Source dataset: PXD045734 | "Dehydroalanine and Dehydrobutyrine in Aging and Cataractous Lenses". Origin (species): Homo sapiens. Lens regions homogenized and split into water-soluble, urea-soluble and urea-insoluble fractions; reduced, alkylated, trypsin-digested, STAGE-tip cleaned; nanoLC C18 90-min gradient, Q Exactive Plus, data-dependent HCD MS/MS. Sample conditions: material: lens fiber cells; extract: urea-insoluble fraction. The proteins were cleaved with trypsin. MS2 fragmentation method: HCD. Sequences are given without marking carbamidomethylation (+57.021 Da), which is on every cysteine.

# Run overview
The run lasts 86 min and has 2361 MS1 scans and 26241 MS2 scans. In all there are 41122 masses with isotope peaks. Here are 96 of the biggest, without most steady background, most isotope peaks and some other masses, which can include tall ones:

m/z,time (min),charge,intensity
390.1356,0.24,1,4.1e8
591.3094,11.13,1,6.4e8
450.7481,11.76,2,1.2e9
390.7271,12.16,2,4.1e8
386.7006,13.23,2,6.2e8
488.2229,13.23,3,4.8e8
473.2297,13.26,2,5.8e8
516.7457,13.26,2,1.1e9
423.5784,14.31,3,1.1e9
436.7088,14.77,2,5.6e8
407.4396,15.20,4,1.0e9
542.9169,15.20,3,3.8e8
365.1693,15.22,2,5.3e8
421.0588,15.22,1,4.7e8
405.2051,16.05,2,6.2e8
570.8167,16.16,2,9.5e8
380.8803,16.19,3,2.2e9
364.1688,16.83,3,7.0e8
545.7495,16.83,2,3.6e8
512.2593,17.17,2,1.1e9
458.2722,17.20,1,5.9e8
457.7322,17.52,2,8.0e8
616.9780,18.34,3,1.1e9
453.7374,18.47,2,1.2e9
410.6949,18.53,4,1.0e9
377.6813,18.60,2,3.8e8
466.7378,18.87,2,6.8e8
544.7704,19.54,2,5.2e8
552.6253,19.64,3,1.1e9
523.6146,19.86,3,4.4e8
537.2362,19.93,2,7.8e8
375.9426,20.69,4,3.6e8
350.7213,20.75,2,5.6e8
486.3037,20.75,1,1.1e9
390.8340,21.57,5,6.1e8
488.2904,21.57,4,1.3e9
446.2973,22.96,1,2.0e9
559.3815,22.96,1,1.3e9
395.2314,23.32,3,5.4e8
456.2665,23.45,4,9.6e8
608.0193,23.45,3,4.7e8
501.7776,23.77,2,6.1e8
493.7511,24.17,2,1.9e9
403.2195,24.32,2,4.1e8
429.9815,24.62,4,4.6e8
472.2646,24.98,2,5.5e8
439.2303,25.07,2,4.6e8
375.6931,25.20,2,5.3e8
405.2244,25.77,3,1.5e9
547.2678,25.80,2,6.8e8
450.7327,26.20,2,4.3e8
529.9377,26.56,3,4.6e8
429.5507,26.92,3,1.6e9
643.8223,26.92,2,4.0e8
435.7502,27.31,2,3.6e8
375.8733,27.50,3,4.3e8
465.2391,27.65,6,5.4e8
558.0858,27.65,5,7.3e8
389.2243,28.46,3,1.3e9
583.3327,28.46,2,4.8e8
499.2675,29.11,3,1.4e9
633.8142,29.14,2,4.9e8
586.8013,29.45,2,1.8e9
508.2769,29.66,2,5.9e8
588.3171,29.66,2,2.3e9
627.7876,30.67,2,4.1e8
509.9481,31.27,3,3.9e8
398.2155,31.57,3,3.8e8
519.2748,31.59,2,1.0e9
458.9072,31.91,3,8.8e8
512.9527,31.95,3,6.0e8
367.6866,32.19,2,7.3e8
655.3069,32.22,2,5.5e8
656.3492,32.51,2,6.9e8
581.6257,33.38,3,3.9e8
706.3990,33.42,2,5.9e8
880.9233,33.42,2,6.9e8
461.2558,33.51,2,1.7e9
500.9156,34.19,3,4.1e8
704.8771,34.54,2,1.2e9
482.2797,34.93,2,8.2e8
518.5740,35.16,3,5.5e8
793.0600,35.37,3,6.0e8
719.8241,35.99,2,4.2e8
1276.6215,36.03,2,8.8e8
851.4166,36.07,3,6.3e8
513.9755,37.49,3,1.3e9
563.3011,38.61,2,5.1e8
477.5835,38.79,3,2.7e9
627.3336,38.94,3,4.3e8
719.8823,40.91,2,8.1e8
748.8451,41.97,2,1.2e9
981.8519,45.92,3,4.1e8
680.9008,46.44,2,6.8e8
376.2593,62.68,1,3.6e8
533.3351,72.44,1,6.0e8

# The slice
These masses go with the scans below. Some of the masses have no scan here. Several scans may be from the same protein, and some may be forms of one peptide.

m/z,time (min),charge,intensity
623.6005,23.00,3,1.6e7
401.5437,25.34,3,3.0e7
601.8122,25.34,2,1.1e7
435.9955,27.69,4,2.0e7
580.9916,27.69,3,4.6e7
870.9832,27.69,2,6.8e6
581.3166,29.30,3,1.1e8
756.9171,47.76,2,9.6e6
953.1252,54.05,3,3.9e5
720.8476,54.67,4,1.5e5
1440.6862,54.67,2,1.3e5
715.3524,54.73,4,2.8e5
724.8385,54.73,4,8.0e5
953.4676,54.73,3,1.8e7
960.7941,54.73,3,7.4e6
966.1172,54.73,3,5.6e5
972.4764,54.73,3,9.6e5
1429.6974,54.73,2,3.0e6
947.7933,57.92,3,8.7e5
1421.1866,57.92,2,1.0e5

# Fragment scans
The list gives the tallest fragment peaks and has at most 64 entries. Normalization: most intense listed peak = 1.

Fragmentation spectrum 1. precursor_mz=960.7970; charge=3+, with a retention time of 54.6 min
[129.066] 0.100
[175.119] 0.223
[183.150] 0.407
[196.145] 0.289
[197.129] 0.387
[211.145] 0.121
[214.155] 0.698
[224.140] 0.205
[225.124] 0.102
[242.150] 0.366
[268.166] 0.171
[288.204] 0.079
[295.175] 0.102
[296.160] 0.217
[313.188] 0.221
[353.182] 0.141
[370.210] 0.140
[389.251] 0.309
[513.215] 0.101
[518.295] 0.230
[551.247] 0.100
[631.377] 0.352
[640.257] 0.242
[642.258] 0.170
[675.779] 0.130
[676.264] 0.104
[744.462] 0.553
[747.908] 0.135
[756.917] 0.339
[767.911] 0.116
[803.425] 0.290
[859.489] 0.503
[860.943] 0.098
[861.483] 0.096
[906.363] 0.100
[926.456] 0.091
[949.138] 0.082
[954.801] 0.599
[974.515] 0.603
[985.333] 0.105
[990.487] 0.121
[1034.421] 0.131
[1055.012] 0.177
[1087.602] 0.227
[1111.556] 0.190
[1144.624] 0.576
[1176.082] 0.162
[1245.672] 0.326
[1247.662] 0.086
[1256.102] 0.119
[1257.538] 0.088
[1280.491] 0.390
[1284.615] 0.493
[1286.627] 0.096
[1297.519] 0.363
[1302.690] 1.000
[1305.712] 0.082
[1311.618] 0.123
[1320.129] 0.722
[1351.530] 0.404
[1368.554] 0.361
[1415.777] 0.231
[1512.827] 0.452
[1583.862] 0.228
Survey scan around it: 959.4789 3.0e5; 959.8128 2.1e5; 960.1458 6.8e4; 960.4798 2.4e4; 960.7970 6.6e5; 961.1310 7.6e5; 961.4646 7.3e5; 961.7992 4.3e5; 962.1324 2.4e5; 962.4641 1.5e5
Best hit: QLAGCELEQMDAPIGTGLDDILETIR, carrying a sodium ion in place of a proton (+21.982 Da) at an undetermined site, strong
Protein: Phakinin (BFSP2, Q13515)
Matched peaks:
129.066	internal AG
175.119	y(1)
183.150	internal PI-28
211.145	internal PI
214.155	a(2)
224.140	b(2)-18
225.124	b(2)-17
242.150	b(2)
268.166	internal PIG
288.204	y(2)
295.175	b(3)-18
296.160	b(3)-17
313.188	b(3)
353.182	b(4)-17
370.210	b(4)
389.251	y(3)
513.215	b(5)-17
518.295	y(4)
631.377	y(5)
642.258	b(6)-17
744.462	y(6)
747.908	y(14)-18^2
756.917	y(14)^2
859.489	y(7)
860.943	y(16)^2
926.456	y(17)^2
954.801	precursor-18^3
974.515	y(8)
990.487	y(18)^2
1055.012	y(19)^2
1087.602	y(9)
1111.556	y(20)^2
1144.624	y(10)
1176.082	y(21)^2
1245.672	y(11)
1256.102	y(22)^2
1280.491	b(11)-17
1297.519	b(11)
1302.690	y(12)
1311.618	y(24)-17^2
1320.129	y(24)^2
1351.530	b(12)-17
1368.554	b(12)
1415.777	y(13)
1512.827	y(14)
1583.862	y(15)

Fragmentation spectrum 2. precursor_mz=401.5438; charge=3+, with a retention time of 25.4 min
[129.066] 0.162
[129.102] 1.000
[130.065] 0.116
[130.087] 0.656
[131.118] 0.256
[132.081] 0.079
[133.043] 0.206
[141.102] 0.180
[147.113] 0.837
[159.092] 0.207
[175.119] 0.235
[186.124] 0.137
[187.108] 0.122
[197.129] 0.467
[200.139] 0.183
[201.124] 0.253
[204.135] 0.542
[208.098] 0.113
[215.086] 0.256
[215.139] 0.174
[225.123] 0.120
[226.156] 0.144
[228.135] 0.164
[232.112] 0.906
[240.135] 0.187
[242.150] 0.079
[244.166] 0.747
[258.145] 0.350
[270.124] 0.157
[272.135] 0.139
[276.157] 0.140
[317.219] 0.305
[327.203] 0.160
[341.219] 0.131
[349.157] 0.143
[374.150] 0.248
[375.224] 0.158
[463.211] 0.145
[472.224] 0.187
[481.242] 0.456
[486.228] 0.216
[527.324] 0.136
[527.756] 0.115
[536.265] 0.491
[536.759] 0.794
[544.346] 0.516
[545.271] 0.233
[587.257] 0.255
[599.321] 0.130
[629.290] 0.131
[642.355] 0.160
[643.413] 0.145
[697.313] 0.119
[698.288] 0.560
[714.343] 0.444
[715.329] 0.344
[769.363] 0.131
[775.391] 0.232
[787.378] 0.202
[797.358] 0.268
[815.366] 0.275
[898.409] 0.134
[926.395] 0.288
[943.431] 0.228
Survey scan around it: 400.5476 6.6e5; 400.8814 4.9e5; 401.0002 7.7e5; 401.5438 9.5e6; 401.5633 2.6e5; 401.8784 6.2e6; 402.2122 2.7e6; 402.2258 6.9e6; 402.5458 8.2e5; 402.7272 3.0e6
Best hit: IQWERDVEK, very strong
Protein: Phakinin (BFSP2, Q13515)
Matched peaks:
129.102	y(1)-18
130.087	y(1)-17
147.113	y(1)
159.092	Imm-W
225.123	b(2)-17
242.150	b(2)
258.145	y(2)-18
276.157	y(2)
375.224	y(3)
481.242	y(7)^2
536.265	y(8)-18^2
536.759	y(8)-17^2
545.271	y(8)^2
587.257	internal WERD
775.391	y(6)
Likely also present: CVNLIGK (2+, m/z 402.23): y(2) 204.135, y(3) 317.219, b(3) 374.150, y(5) 544.346, y(6) 643.413

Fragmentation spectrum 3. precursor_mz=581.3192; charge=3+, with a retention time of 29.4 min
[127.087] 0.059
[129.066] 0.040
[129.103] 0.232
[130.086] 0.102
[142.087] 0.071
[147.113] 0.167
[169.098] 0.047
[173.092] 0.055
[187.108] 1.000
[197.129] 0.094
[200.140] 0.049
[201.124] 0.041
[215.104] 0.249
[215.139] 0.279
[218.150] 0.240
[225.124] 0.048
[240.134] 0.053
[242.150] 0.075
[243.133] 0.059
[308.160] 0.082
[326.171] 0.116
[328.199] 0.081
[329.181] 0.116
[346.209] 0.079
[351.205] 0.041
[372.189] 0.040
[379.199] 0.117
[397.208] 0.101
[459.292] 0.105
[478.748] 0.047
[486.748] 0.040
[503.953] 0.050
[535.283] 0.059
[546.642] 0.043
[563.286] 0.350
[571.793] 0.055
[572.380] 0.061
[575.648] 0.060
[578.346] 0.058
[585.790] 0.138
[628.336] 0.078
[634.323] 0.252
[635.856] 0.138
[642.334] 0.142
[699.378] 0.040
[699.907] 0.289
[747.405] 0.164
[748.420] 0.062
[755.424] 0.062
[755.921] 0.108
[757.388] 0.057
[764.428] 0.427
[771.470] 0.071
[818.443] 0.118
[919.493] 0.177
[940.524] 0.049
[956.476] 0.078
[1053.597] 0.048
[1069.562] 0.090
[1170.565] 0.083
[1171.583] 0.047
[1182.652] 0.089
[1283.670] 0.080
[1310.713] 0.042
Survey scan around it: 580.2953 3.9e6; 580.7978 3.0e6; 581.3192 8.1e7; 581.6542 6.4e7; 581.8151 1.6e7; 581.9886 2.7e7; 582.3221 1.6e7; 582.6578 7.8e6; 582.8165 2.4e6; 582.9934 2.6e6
Best hit: DVEKN(deam)RVEAGALLQAK, very strong
Protein: Phakinin (BFSP2, Q13515)
Matched peaks:
129.066	internal AG
129.103	y(1)-18
130.086	y(1)-17
147.113	y(1)
187.108	a(2)
200.140	y(2)-18
201.124	y(2)-17
215.104	b(2)
218.150	y(2)
242.150	internal LQ
328.199	y(3)-18
329.181	y(3)-17
346.209	y(3)
372.189	b(6)^2
459.292	y(4)
572.380	y(5)
575.648	precursor-17^3
578.346	y(11)^2
585.790	b(11)^2
635.856	y(12)^2
642.334	b(12)^2
699.907	y(13)^2
755.424	y(14)-18^2
755.921	y(14)-17^2
764.428	y(14)^2
771.470	y(8)
1170.565	b(11)
1283.670	b(12)

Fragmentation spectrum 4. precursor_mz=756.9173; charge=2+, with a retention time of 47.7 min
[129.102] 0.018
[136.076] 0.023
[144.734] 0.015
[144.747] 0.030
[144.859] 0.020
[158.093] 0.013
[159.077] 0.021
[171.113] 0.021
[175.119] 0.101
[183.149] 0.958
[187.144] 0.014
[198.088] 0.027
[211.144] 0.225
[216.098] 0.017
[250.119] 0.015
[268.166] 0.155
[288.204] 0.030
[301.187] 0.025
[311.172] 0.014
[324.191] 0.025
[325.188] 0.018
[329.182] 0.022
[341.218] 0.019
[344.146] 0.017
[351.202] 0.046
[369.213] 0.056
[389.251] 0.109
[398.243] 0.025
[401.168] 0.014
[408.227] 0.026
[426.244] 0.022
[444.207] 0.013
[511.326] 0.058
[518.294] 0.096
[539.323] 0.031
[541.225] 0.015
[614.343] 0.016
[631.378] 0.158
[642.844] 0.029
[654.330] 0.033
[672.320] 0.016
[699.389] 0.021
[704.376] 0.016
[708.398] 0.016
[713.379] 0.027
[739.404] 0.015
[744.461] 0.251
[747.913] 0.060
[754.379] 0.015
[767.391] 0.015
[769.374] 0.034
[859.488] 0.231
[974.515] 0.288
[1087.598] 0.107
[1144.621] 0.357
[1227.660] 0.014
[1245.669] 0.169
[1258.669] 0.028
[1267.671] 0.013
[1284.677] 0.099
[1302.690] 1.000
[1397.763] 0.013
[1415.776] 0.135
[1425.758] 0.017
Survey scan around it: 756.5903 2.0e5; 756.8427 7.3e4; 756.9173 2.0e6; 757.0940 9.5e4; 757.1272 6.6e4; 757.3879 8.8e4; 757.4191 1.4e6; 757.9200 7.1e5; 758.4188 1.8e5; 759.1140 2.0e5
Relative to scan 1, the neutral mass is about 1367.55 Da lighter. Shared peaks include that scan's y(6), y(7), y(8), y(9), y(10), y(11), y(12) and y(13).
Best hit: PIGTGLDDILETIR, very strong
Protein: Phakinin (BFSP2, Q13515)
Matched peaks:
158.093	y(1)-17
159.077	internal GT
171.113	internal IG
175.119	y(1)
183.149	a(2)
198.088	internal GTG-18
211.144	b(2)
216.098	internal GTG
268.166	b(3)
288.204	y(2)
329.182	internal IGTG
341.218	a(4)
344.146	internal LDD
351.202	b(4)-18
369.213	b(4)
389.251	y(3)
401.168	internal GLDD
408.227	b(5)-18
511.326	a(6)
518.294	y(4)
539.323	b(6)
631.378	y(5)
642.844	y(12)-18^2
699.389	y(13)-18^2
708.398	y(13)^2
744.461	y(6)
747.913	precursor-18^2
769.374	b(8)
859.488	y(7)
974.515	y(8)
1087.598	y(9)
1144.621	y(10)
1227.660	y(11)-18
1245.669	y(11)
1284.677	y(12)-18
1302.690	y(12)
1397.763	y(13)-18
1415.776	y(13)

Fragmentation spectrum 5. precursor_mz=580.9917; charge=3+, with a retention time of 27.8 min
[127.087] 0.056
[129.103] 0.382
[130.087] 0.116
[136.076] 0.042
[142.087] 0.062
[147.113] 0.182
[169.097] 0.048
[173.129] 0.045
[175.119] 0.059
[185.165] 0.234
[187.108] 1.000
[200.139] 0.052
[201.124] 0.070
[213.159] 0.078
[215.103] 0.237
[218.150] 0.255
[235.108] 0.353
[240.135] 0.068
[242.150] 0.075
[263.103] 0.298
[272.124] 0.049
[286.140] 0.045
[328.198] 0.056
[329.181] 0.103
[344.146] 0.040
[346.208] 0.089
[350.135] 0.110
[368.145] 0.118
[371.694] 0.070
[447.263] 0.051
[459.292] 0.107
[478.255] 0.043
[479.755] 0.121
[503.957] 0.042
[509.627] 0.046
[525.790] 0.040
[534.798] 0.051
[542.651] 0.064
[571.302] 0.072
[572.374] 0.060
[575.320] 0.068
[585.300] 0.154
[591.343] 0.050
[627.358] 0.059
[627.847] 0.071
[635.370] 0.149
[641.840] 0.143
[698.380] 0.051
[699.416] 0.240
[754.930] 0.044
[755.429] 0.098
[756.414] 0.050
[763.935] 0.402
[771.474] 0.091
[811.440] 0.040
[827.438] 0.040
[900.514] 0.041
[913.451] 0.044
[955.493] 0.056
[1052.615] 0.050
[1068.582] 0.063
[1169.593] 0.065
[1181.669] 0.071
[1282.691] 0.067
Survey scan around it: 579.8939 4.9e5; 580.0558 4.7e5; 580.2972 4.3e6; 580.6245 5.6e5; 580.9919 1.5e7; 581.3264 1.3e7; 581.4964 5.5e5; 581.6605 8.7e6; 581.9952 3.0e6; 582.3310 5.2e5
Against scan 3, this peptide measures about 0.98 Da lighter. Recurring here: scan 3's b(2), y(1), y(2), y(3), y(4), y(5) and y(8). Shifted by that mass, divided by the ion's charge: that scan's b(6)^2 to 371.694, b(11) to 1169.593, b(11)^2 to 585.300, b(12)^2 to 641.840, y(12)^2 to 635.370.
Best hit: DVEKNRVEAGALLQAK, very strong
Protein: Phakinin (BFSP2, Q13515)
Matched peaks:
129.103	y(1)-18
130.087	y(1)-17
147.113	y(1)
187.108	a(2)
200.139	y(2)-18
201.124	y(2)-17
215.103	b(2)
218.150	y(2)
242.150	internal LQ
328.198	y(3)-18
329.181	y(3)-17
344.146	b(3)
346.208	y(3)
371.694	b(6)^2
459.292	y(4)
509.627	y(14)^3
542.651	y(15)^3
572.374	y(5)
575.320	precursor-17^3
585.300	b(11)^2
635.370	y(12)^2
641.840	b(12)^2
698.380	b(13)^2
699.416	y(13)^2
754.930	y(14)-18^2
755.429	y(14)-17^2
763.935	y(14)^2
771.474	y(8)
900.514	y(9)
1169.593	b(11)

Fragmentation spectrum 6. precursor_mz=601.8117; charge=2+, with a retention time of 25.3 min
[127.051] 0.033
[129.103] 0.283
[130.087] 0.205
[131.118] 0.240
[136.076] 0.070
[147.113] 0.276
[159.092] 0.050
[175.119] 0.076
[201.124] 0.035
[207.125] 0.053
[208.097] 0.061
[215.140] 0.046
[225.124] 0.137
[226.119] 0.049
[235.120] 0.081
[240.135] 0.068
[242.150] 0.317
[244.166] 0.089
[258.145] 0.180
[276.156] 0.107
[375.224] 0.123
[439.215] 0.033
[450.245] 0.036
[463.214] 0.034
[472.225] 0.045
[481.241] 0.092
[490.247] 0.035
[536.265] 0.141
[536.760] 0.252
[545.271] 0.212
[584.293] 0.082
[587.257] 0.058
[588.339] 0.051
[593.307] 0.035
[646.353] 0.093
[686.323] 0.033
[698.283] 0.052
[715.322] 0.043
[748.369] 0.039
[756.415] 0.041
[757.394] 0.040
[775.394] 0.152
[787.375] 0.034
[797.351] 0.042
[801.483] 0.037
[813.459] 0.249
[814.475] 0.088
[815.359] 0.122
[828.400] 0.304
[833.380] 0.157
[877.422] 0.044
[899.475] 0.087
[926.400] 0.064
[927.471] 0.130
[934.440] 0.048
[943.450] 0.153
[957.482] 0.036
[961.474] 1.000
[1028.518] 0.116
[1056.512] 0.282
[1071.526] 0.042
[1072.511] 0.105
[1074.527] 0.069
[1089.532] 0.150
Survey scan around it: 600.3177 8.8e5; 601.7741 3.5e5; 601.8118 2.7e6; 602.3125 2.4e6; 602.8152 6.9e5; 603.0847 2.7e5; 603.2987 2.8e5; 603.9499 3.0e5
Same neutral mass as scan 2, in a different charge state and at about the same time. The peaks in common include scan 2's b(2), y(1), y(2), y(3), y(6), y(7)^2 and y(8)^2.
Best hit: IQWERDVEK, very strong
Protein: Phakinin (BFSP2, Q13515)
Matched peaks:
129.103	y(1)-18
130.087	y(1)-17
147.113	y(1)
159.092	Imm-W
225.124	b(2)-17
242.150	b(2)
258.145	y(2)-18
276.156	y(2)
375.224	y(3)
481.241	y(7)^2
490.247	y(4)
536.265	y(8)-18^2
536.760	y(8)-17^2
545.271	y(8)^2
587.257	internal WERD
646.353	y(5)
775.394	y(6)
828.400	b(6)
899.475	a(7)
927.471	b(7)
961.474	y(7)
1028.518	a(8)
1056.512	b(8)
1071.526	y(8)-18
1072.511	y(8)-17
1089.532	y(8)

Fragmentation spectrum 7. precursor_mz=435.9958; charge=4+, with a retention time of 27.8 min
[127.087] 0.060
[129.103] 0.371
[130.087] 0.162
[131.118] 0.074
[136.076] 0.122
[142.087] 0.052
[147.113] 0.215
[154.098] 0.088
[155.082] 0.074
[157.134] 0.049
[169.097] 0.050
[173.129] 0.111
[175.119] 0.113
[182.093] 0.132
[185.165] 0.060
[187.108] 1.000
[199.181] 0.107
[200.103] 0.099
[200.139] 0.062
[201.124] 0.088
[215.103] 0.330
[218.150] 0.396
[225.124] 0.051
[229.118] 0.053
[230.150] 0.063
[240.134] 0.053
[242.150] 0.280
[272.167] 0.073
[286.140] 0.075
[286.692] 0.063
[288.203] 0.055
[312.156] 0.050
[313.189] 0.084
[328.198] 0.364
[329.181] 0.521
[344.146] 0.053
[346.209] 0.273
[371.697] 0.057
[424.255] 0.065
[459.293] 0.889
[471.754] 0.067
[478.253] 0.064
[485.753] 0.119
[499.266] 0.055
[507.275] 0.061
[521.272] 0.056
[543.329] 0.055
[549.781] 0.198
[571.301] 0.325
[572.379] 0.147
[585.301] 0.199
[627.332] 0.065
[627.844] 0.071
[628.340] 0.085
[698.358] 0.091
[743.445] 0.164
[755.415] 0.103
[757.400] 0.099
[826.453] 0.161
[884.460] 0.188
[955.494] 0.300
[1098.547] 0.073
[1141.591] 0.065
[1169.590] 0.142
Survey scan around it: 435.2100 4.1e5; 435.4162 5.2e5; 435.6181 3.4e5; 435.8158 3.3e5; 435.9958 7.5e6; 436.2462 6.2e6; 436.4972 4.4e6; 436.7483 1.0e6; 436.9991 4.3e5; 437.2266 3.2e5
The same neutral mass as scan 5, at another charge and at about the same time. Recurring here: scan 5's b(6)^2, b(11), b(11)^2, y(1), y(2), y(3), y(4) and y(5).
Best hit: DVEKNRVEAGALLQAK, very strong
Protein: Phakinin (BFSP2, Q13515)
Matched peaks:
129.103	y(1)-18
130.087	y(1)-17
147.113	y(1)
187.108	a(2)
200.103	internal QA
200.139	y(2)-18
201.124	y(2)-17
215.103	b(2)
218.150	y(2)
229.118	internal VE
230.150	y(4)^2
242.150	internal LQ
286.692	y(5)^2
313.189	internal LQA
328.198	y(3)-18
329.181	y(3)-17
344.146	b(3)
346.209	y(3)
371.697	b(6)^2
459.293	y(4)
485.753	b(8)^2
499.266	internal NRVE
521.272	b(9)^2
549.781	b(10)^2
572.379	y(5)
585.301	b(11)^2
1098.547	b(10)
1141.591	a(11)
1169.590	b(11)

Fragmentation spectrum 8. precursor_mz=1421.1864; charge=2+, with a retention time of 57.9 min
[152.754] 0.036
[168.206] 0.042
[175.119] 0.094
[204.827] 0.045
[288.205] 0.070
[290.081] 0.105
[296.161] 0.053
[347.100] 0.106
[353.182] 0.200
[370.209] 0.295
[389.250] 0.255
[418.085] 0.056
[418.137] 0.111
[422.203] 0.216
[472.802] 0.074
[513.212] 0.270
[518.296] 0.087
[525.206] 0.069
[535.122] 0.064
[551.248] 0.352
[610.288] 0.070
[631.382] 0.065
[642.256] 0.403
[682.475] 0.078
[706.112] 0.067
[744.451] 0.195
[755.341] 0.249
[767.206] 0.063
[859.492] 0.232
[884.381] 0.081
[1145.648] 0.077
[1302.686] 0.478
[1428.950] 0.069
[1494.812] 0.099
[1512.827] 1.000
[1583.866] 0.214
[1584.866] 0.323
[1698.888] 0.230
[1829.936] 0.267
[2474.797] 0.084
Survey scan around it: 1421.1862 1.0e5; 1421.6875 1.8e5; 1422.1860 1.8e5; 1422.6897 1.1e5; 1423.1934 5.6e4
Against scan 1, this peptide measures about 39.01 Da lighter. Recurring here: that scan's y(2), y(3), y(4), y(5), y(7), y(12), y(14) and y(15).
Best hit: (pyro)-QLAGCELEQMDAPIGTGLDDILETIR, very strong
Protein: Phakinin (BFSP2, Q13515)
Matched peaks:
175.119	y(1)
288.205	y(2)
290.081	internal CE
296.161	b(3)
347.100	internal GCE
353.182	b(4)
389.250	y(3)
418.137	internal AGCE
513.212	b(5)
518.296	y(4)
631.382	y(5)
642.256	b(6)
755.341	b(7)
859.492	y(7)
884.381	b(8)
1302.686	y(12)
1494.812	y(14)-18
1512.827	y(14)
1583.866	y(15)
1584.866	y(15) isotope
1698.888	y(16)
1829.936	y(17)

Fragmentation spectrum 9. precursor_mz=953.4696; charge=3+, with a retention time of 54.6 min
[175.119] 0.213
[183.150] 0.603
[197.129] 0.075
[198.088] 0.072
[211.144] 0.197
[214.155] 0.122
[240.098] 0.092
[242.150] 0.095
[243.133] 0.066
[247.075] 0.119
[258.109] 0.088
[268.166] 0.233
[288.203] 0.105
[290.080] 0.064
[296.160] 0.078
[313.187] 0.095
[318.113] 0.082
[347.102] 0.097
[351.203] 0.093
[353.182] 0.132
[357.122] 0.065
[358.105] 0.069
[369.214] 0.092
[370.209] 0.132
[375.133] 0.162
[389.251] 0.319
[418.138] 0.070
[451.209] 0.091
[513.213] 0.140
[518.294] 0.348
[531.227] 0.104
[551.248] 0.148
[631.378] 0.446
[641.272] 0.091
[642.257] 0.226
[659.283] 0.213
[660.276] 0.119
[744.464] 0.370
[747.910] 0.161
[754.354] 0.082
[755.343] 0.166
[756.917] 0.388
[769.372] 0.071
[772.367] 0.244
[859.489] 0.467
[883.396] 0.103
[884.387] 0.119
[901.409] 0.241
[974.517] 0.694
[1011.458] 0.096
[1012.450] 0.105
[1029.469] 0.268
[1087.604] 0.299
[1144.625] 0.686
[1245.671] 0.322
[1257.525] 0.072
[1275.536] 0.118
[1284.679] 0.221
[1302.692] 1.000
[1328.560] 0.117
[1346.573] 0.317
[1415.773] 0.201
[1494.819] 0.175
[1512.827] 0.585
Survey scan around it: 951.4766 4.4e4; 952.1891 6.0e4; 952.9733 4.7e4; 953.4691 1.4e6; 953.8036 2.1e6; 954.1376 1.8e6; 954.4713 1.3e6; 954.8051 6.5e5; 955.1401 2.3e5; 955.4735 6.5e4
Against scan 8, the neutral mass is about 17.03 Da heavier. Recurring here: that scan's y(1), y(2), y(3), y(4), y(5), y(7), y(12) and y(14). Moved by the same mass: scan 8's b(3) to 313.187, b(4) to 370.209, b(6) to 659.283, b(7) to 772.367, b(8) to 901.409.
Best hit: QLAGCELEQMDAPIGTGLDDILETIR, very strong
Protein: Phakinin (BFSP2, Q13515)
Matched peaks:
175.119	y(1)
183.150	internal PI-28
211.144	internal PI
214.155	a(2)
240.098	internal EQ-18
242.150	b(2)
243.133	internal EL
247.075	internal MD
258.109	internal EQ
268.166	internal PIG
288.203	y(2)
290.080	internal CE
296.160	b(3)-17
313.187	b(3)
318.113	internal MDA
347.102	internal GCE
353.182	b(4)-17
369.214	internal PIGT
370.209	b(4)
375.133	internal QMD
389.251	y(3)
418.138	internal AGCE
513.213	b(5)-17
518.294	y(4)
631.378	y(5)
641.272	b(6)-18
642.257	b(6)-17
659.283	b(6)
744.464	y(6)
747.910	y(14)-18^2
754.354	b(7)-18
755.343	b(7)-17
756.917	y(14)^2
772.367	b(7)
859.489	y(7)
883.396	b(8)-18
884.387	b(8)-17
901.409	b(8)
974.517	y(8)
1011.458	b(9)-18
1012.450	b(9)-17
1029.469	b(9)
1087.604	y(9)
1144.625	y(10)
1245.671	y(11)
1257.525	b(11)-18
1275.536	b(11)
1284.679	y(12)-18
1302.692	y(12)
1328.560	b(12)-18
1346.573	b(12)
1415.773	y(13)
1494.819	y(14)-18
1512.827	y(14)

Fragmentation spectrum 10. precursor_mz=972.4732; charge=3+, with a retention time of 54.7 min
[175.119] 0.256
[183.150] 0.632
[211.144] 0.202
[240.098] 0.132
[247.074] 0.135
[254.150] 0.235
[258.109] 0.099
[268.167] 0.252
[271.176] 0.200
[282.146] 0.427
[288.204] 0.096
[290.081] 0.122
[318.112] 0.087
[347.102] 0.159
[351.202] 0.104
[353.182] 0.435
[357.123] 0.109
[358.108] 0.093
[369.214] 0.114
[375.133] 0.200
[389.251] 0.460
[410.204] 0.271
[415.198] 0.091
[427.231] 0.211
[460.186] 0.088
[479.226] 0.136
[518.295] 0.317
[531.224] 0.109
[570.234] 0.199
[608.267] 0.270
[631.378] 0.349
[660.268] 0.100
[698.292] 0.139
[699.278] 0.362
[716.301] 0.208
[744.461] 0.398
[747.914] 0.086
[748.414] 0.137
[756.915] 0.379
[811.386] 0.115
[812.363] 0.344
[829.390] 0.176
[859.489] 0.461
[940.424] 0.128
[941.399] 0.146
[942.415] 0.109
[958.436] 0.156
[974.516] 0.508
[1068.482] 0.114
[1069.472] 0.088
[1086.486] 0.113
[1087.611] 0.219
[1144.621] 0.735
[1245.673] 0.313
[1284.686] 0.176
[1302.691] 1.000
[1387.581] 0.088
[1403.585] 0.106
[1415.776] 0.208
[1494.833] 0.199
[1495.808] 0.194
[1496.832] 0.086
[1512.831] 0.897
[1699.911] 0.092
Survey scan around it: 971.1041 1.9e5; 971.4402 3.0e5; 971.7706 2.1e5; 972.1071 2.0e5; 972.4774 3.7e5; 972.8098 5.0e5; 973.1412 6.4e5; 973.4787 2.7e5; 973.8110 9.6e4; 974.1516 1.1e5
Best hit: none found

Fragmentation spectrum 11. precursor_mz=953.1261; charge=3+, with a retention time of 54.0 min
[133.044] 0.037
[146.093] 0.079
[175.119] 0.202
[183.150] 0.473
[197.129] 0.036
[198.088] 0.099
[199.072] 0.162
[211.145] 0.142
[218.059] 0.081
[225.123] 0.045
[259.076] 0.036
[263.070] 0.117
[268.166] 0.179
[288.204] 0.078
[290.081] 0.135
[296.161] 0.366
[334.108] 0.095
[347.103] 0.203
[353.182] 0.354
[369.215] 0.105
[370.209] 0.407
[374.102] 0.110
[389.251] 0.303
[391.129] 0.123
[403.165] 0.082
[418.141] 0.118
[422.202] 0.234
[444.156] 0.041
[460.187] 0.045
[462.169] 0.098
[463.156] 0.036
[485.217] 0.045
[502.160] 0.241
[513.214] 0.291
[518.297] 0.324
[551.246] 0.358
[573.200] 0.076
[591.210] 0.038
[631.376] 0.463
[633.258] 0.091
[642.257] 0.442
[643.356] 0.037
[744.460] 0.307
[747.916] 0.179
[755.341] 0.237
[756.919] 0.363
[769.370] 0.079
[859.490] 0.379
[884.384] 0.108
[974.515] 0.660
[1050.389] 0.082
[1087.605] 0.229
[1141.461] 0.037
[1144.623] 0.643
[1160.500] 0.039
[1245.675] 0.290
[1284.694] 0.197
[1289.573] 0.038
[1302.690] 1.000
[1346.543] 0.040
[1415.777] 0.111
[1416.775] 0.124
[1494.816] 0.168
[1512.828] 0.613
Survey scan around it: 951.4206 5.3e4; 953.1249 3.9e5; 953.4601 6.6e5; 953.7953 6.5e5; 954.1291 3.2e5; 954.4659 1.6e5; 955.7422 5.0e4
Against scan 8, the neutral mass is about 16.00 Da heavier. Recurring here: that scan's y(1), y(2), y(3), y(4), y(5), y(7), y(12) and y(14).
Best hit: (pyro)-QLAGCELEQM(ox)DAPIGTGLDDILETIR, very strong
Protein: Phakinin (BFSP2, Q13515)
Matched peaks:
133.044	Imm-C(cam)
175.119	y(1)
183.150	internal PI-28
197.129	a(2)
211.145	internal PI
218.059	internal GC
225.123	b(2)
263.070	internal M(ox)D
268.166	a(3)
288.204	y(2)
290.081	internal CE
296.161	b(3)
334.108	internal M(ox)DA
347.103	internal GCE
353.182	b(4)
369.215	internal PIGT
389.251	y(3)
391.129	internal QM(ox)D
403.165	internal CEL
418.141	internal AGCE
460.187	internal GCEL
462.169	internal QM(ox)DA
485.217	a(5)
513.214	b(5)
518.297	y(4)
631.376	y(5)
642.257	b(6)
744.460	y(6)
747.916	y(14)-18^2
755.341	b(7)
756.919	y(14)^2
859.490	y(7)
884.384	b(8)
974.515	y(8)
1087.605	y(9)
1141.461	b(10)-18
1144.623	y(10)
1245.675	y(11)
1302.690	y(12)
1415.777	y(13)
1416.775	y(13) isotope
1494.816	y(14)-18
1512.828	y(14)

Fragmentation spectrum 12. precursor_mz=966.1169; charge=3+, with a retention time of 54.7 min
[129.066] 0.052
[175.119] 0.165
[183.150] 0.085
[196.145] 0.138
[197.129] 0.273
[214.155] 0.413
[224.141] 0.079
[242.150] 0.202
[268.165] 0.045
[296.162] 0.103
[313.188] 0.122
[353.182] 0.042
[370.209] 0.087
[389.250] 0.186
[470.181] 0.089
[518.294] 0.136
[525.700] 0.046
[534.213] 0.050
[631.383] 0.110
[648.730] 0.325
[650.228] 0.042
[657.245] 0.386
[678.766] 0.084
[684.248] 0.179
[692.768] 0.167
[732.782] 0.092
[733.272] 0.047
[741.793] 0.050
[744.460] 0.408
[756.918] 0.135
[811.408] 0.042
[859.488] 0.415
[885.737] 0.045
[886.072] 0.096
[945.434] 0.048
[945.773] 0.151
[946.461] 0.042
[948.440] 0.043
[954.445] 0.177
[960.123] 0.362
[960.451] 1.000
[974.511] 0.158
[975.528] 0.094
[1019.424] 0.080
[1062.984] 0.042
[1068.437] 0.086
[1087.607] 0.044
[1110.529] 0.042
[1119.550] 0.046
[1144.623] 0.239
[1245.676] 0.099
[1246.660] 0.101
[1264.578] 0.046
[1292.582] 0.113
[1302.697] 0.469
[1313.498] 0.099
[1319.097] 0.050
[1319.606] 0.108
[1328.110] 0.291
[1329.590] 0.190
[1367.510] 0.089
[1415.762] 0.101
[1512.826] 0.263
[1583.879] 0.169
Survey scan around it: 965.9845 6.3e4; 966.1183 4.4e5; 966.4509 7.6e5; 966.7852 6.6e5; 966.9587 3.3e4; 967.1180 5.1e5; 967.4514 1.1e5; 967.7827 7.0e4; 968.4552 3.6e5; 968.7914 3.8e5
Relative to scan 9, the neutral mass is about 37.94 Da heavier. Recurring here: scan 9's y(8), y(9), y(10), y(11), y(12), y(13), y(14) and y(14)^2. Moved by the same mass: that scan's b(11) to 1313.498.
Best hit: QLAGCELEQMDAPIGTGLDDILETIR, carrying a calcium ion in place of two protons (+37.947 Da) at an undetermined site, strong
Protein: Phakinin (BFSP2, Q13515)
Matched peaks:
129.066	internal AG
175.119	y(1)
214.155	a(2)
224.141	b(2)-18
242.150	b(2)
268.165	internal PIG
296.162	b(3)-17
313.188	b(3)
353.182	b(4)-17
370.209	b(4)
389.250	y(3)
518.294	y(4)
631.383	y(5)
744.460	y(6)
756.918	y(14)^2
859.488	y(7)
885.737	y(24)^3
886.072	y(24)^3 isotope
960.123	precursor-18^3
960.451	precursor-17^3
974.511	y(8)
1062.984	y(19)^2
1087.607	y(9)
1110.529	y(20)-18^2
1119.550	y(20)^2
1144.623	y(10)
1245.676	y(11)
1292.582	y(23)^2
1302.697	y(12)
1313.498	b(11)
1319.097	y(24)-18^2
1319.606	y(24)-17^2
1328.110	y(24)^2
1367.510	b(12)-17
1415.762	y(13)
1512.826	y(14)
1583.879	y(15)

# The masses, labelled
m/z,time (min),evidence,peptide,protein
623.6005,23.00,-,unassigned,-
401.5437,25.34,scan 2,IQWERDVEK,BFSP2
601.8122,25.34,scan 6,IQWERDVEK,BFSP2
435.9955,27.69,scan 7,DVEKNRVEAGALLQAK,BFSP2
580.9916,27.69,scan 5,DVEKNRVEAGALLQAK,BFSP2
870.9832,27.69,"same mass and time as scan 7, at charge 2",DVEKNRVEAGALLQAK,BFSP2
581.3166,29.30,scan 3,DVEKN(deam)RVEAGALLQAK,BFSP2
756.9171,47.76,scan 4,PIGTGLDDILETIR,BFSP2
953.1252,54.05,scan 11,(pyro)-QLAGCELEQM(ox)DAPIGTGLDDILETIR,BFSP2
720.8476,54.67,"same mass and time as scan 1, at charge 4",QLAGCELEQMDAPIGTGLDDILETIR with a sodium ion in place of a proton (+21.982 Da); the site is not settled,BFSP2
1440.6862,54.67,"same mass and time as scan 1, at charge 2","QLAGCELEQMDAPIGTGLDDILETIR, carrying a sodium ion in place of a proton (+21.982 Da) at an undetermined site",BFSP2
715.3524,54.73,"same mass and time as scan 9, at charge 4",QLAGCELEQMDAPIGTGLDDILETIR,BFSP2
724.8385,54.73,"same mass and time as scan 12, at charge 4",QLAGCELEQMDAPIGTGLDDILETIR + a calcium ion in place of two protons (+37.947 Da) (site open),BFSP2
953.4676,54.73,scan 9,QLAGCELEQMDAPIGTGLDDILETIR,BFSP2
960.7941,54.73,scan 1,"QLAGCELEQMDAPIGTGLDDILETIR plus a sodium ion in place of a proton (+21.982 Da), site not determined",BFSP2
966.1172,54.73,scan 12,QLAGCELEQMDAPIGTGLDDILETIR + a calcium ion in place of two protons (+37.947 Da) (site open),BFSP2
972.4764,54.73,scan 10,unassigned,-
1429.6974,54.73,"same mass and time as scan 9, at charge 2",QLAGCELEQMDAPIGTGLDDILETIR,BFSP2
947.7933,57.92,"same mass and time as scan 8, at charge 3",(pyro)-QLAGCELEQMDAPIGTGLDDILETIR,BFSP2
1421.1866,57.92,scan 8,(pyro)-QLAGCELEQMDAPIGTGLDDILETIR,BFSP2

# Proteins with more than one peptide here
- Scans 1, 2, 3, 4, 5, 6, 7, 8, 9, 11 and 12: 4 peptides of Phakinin (BFSP2, Q13515). These scans cover residues 251-297 of its 415 residues.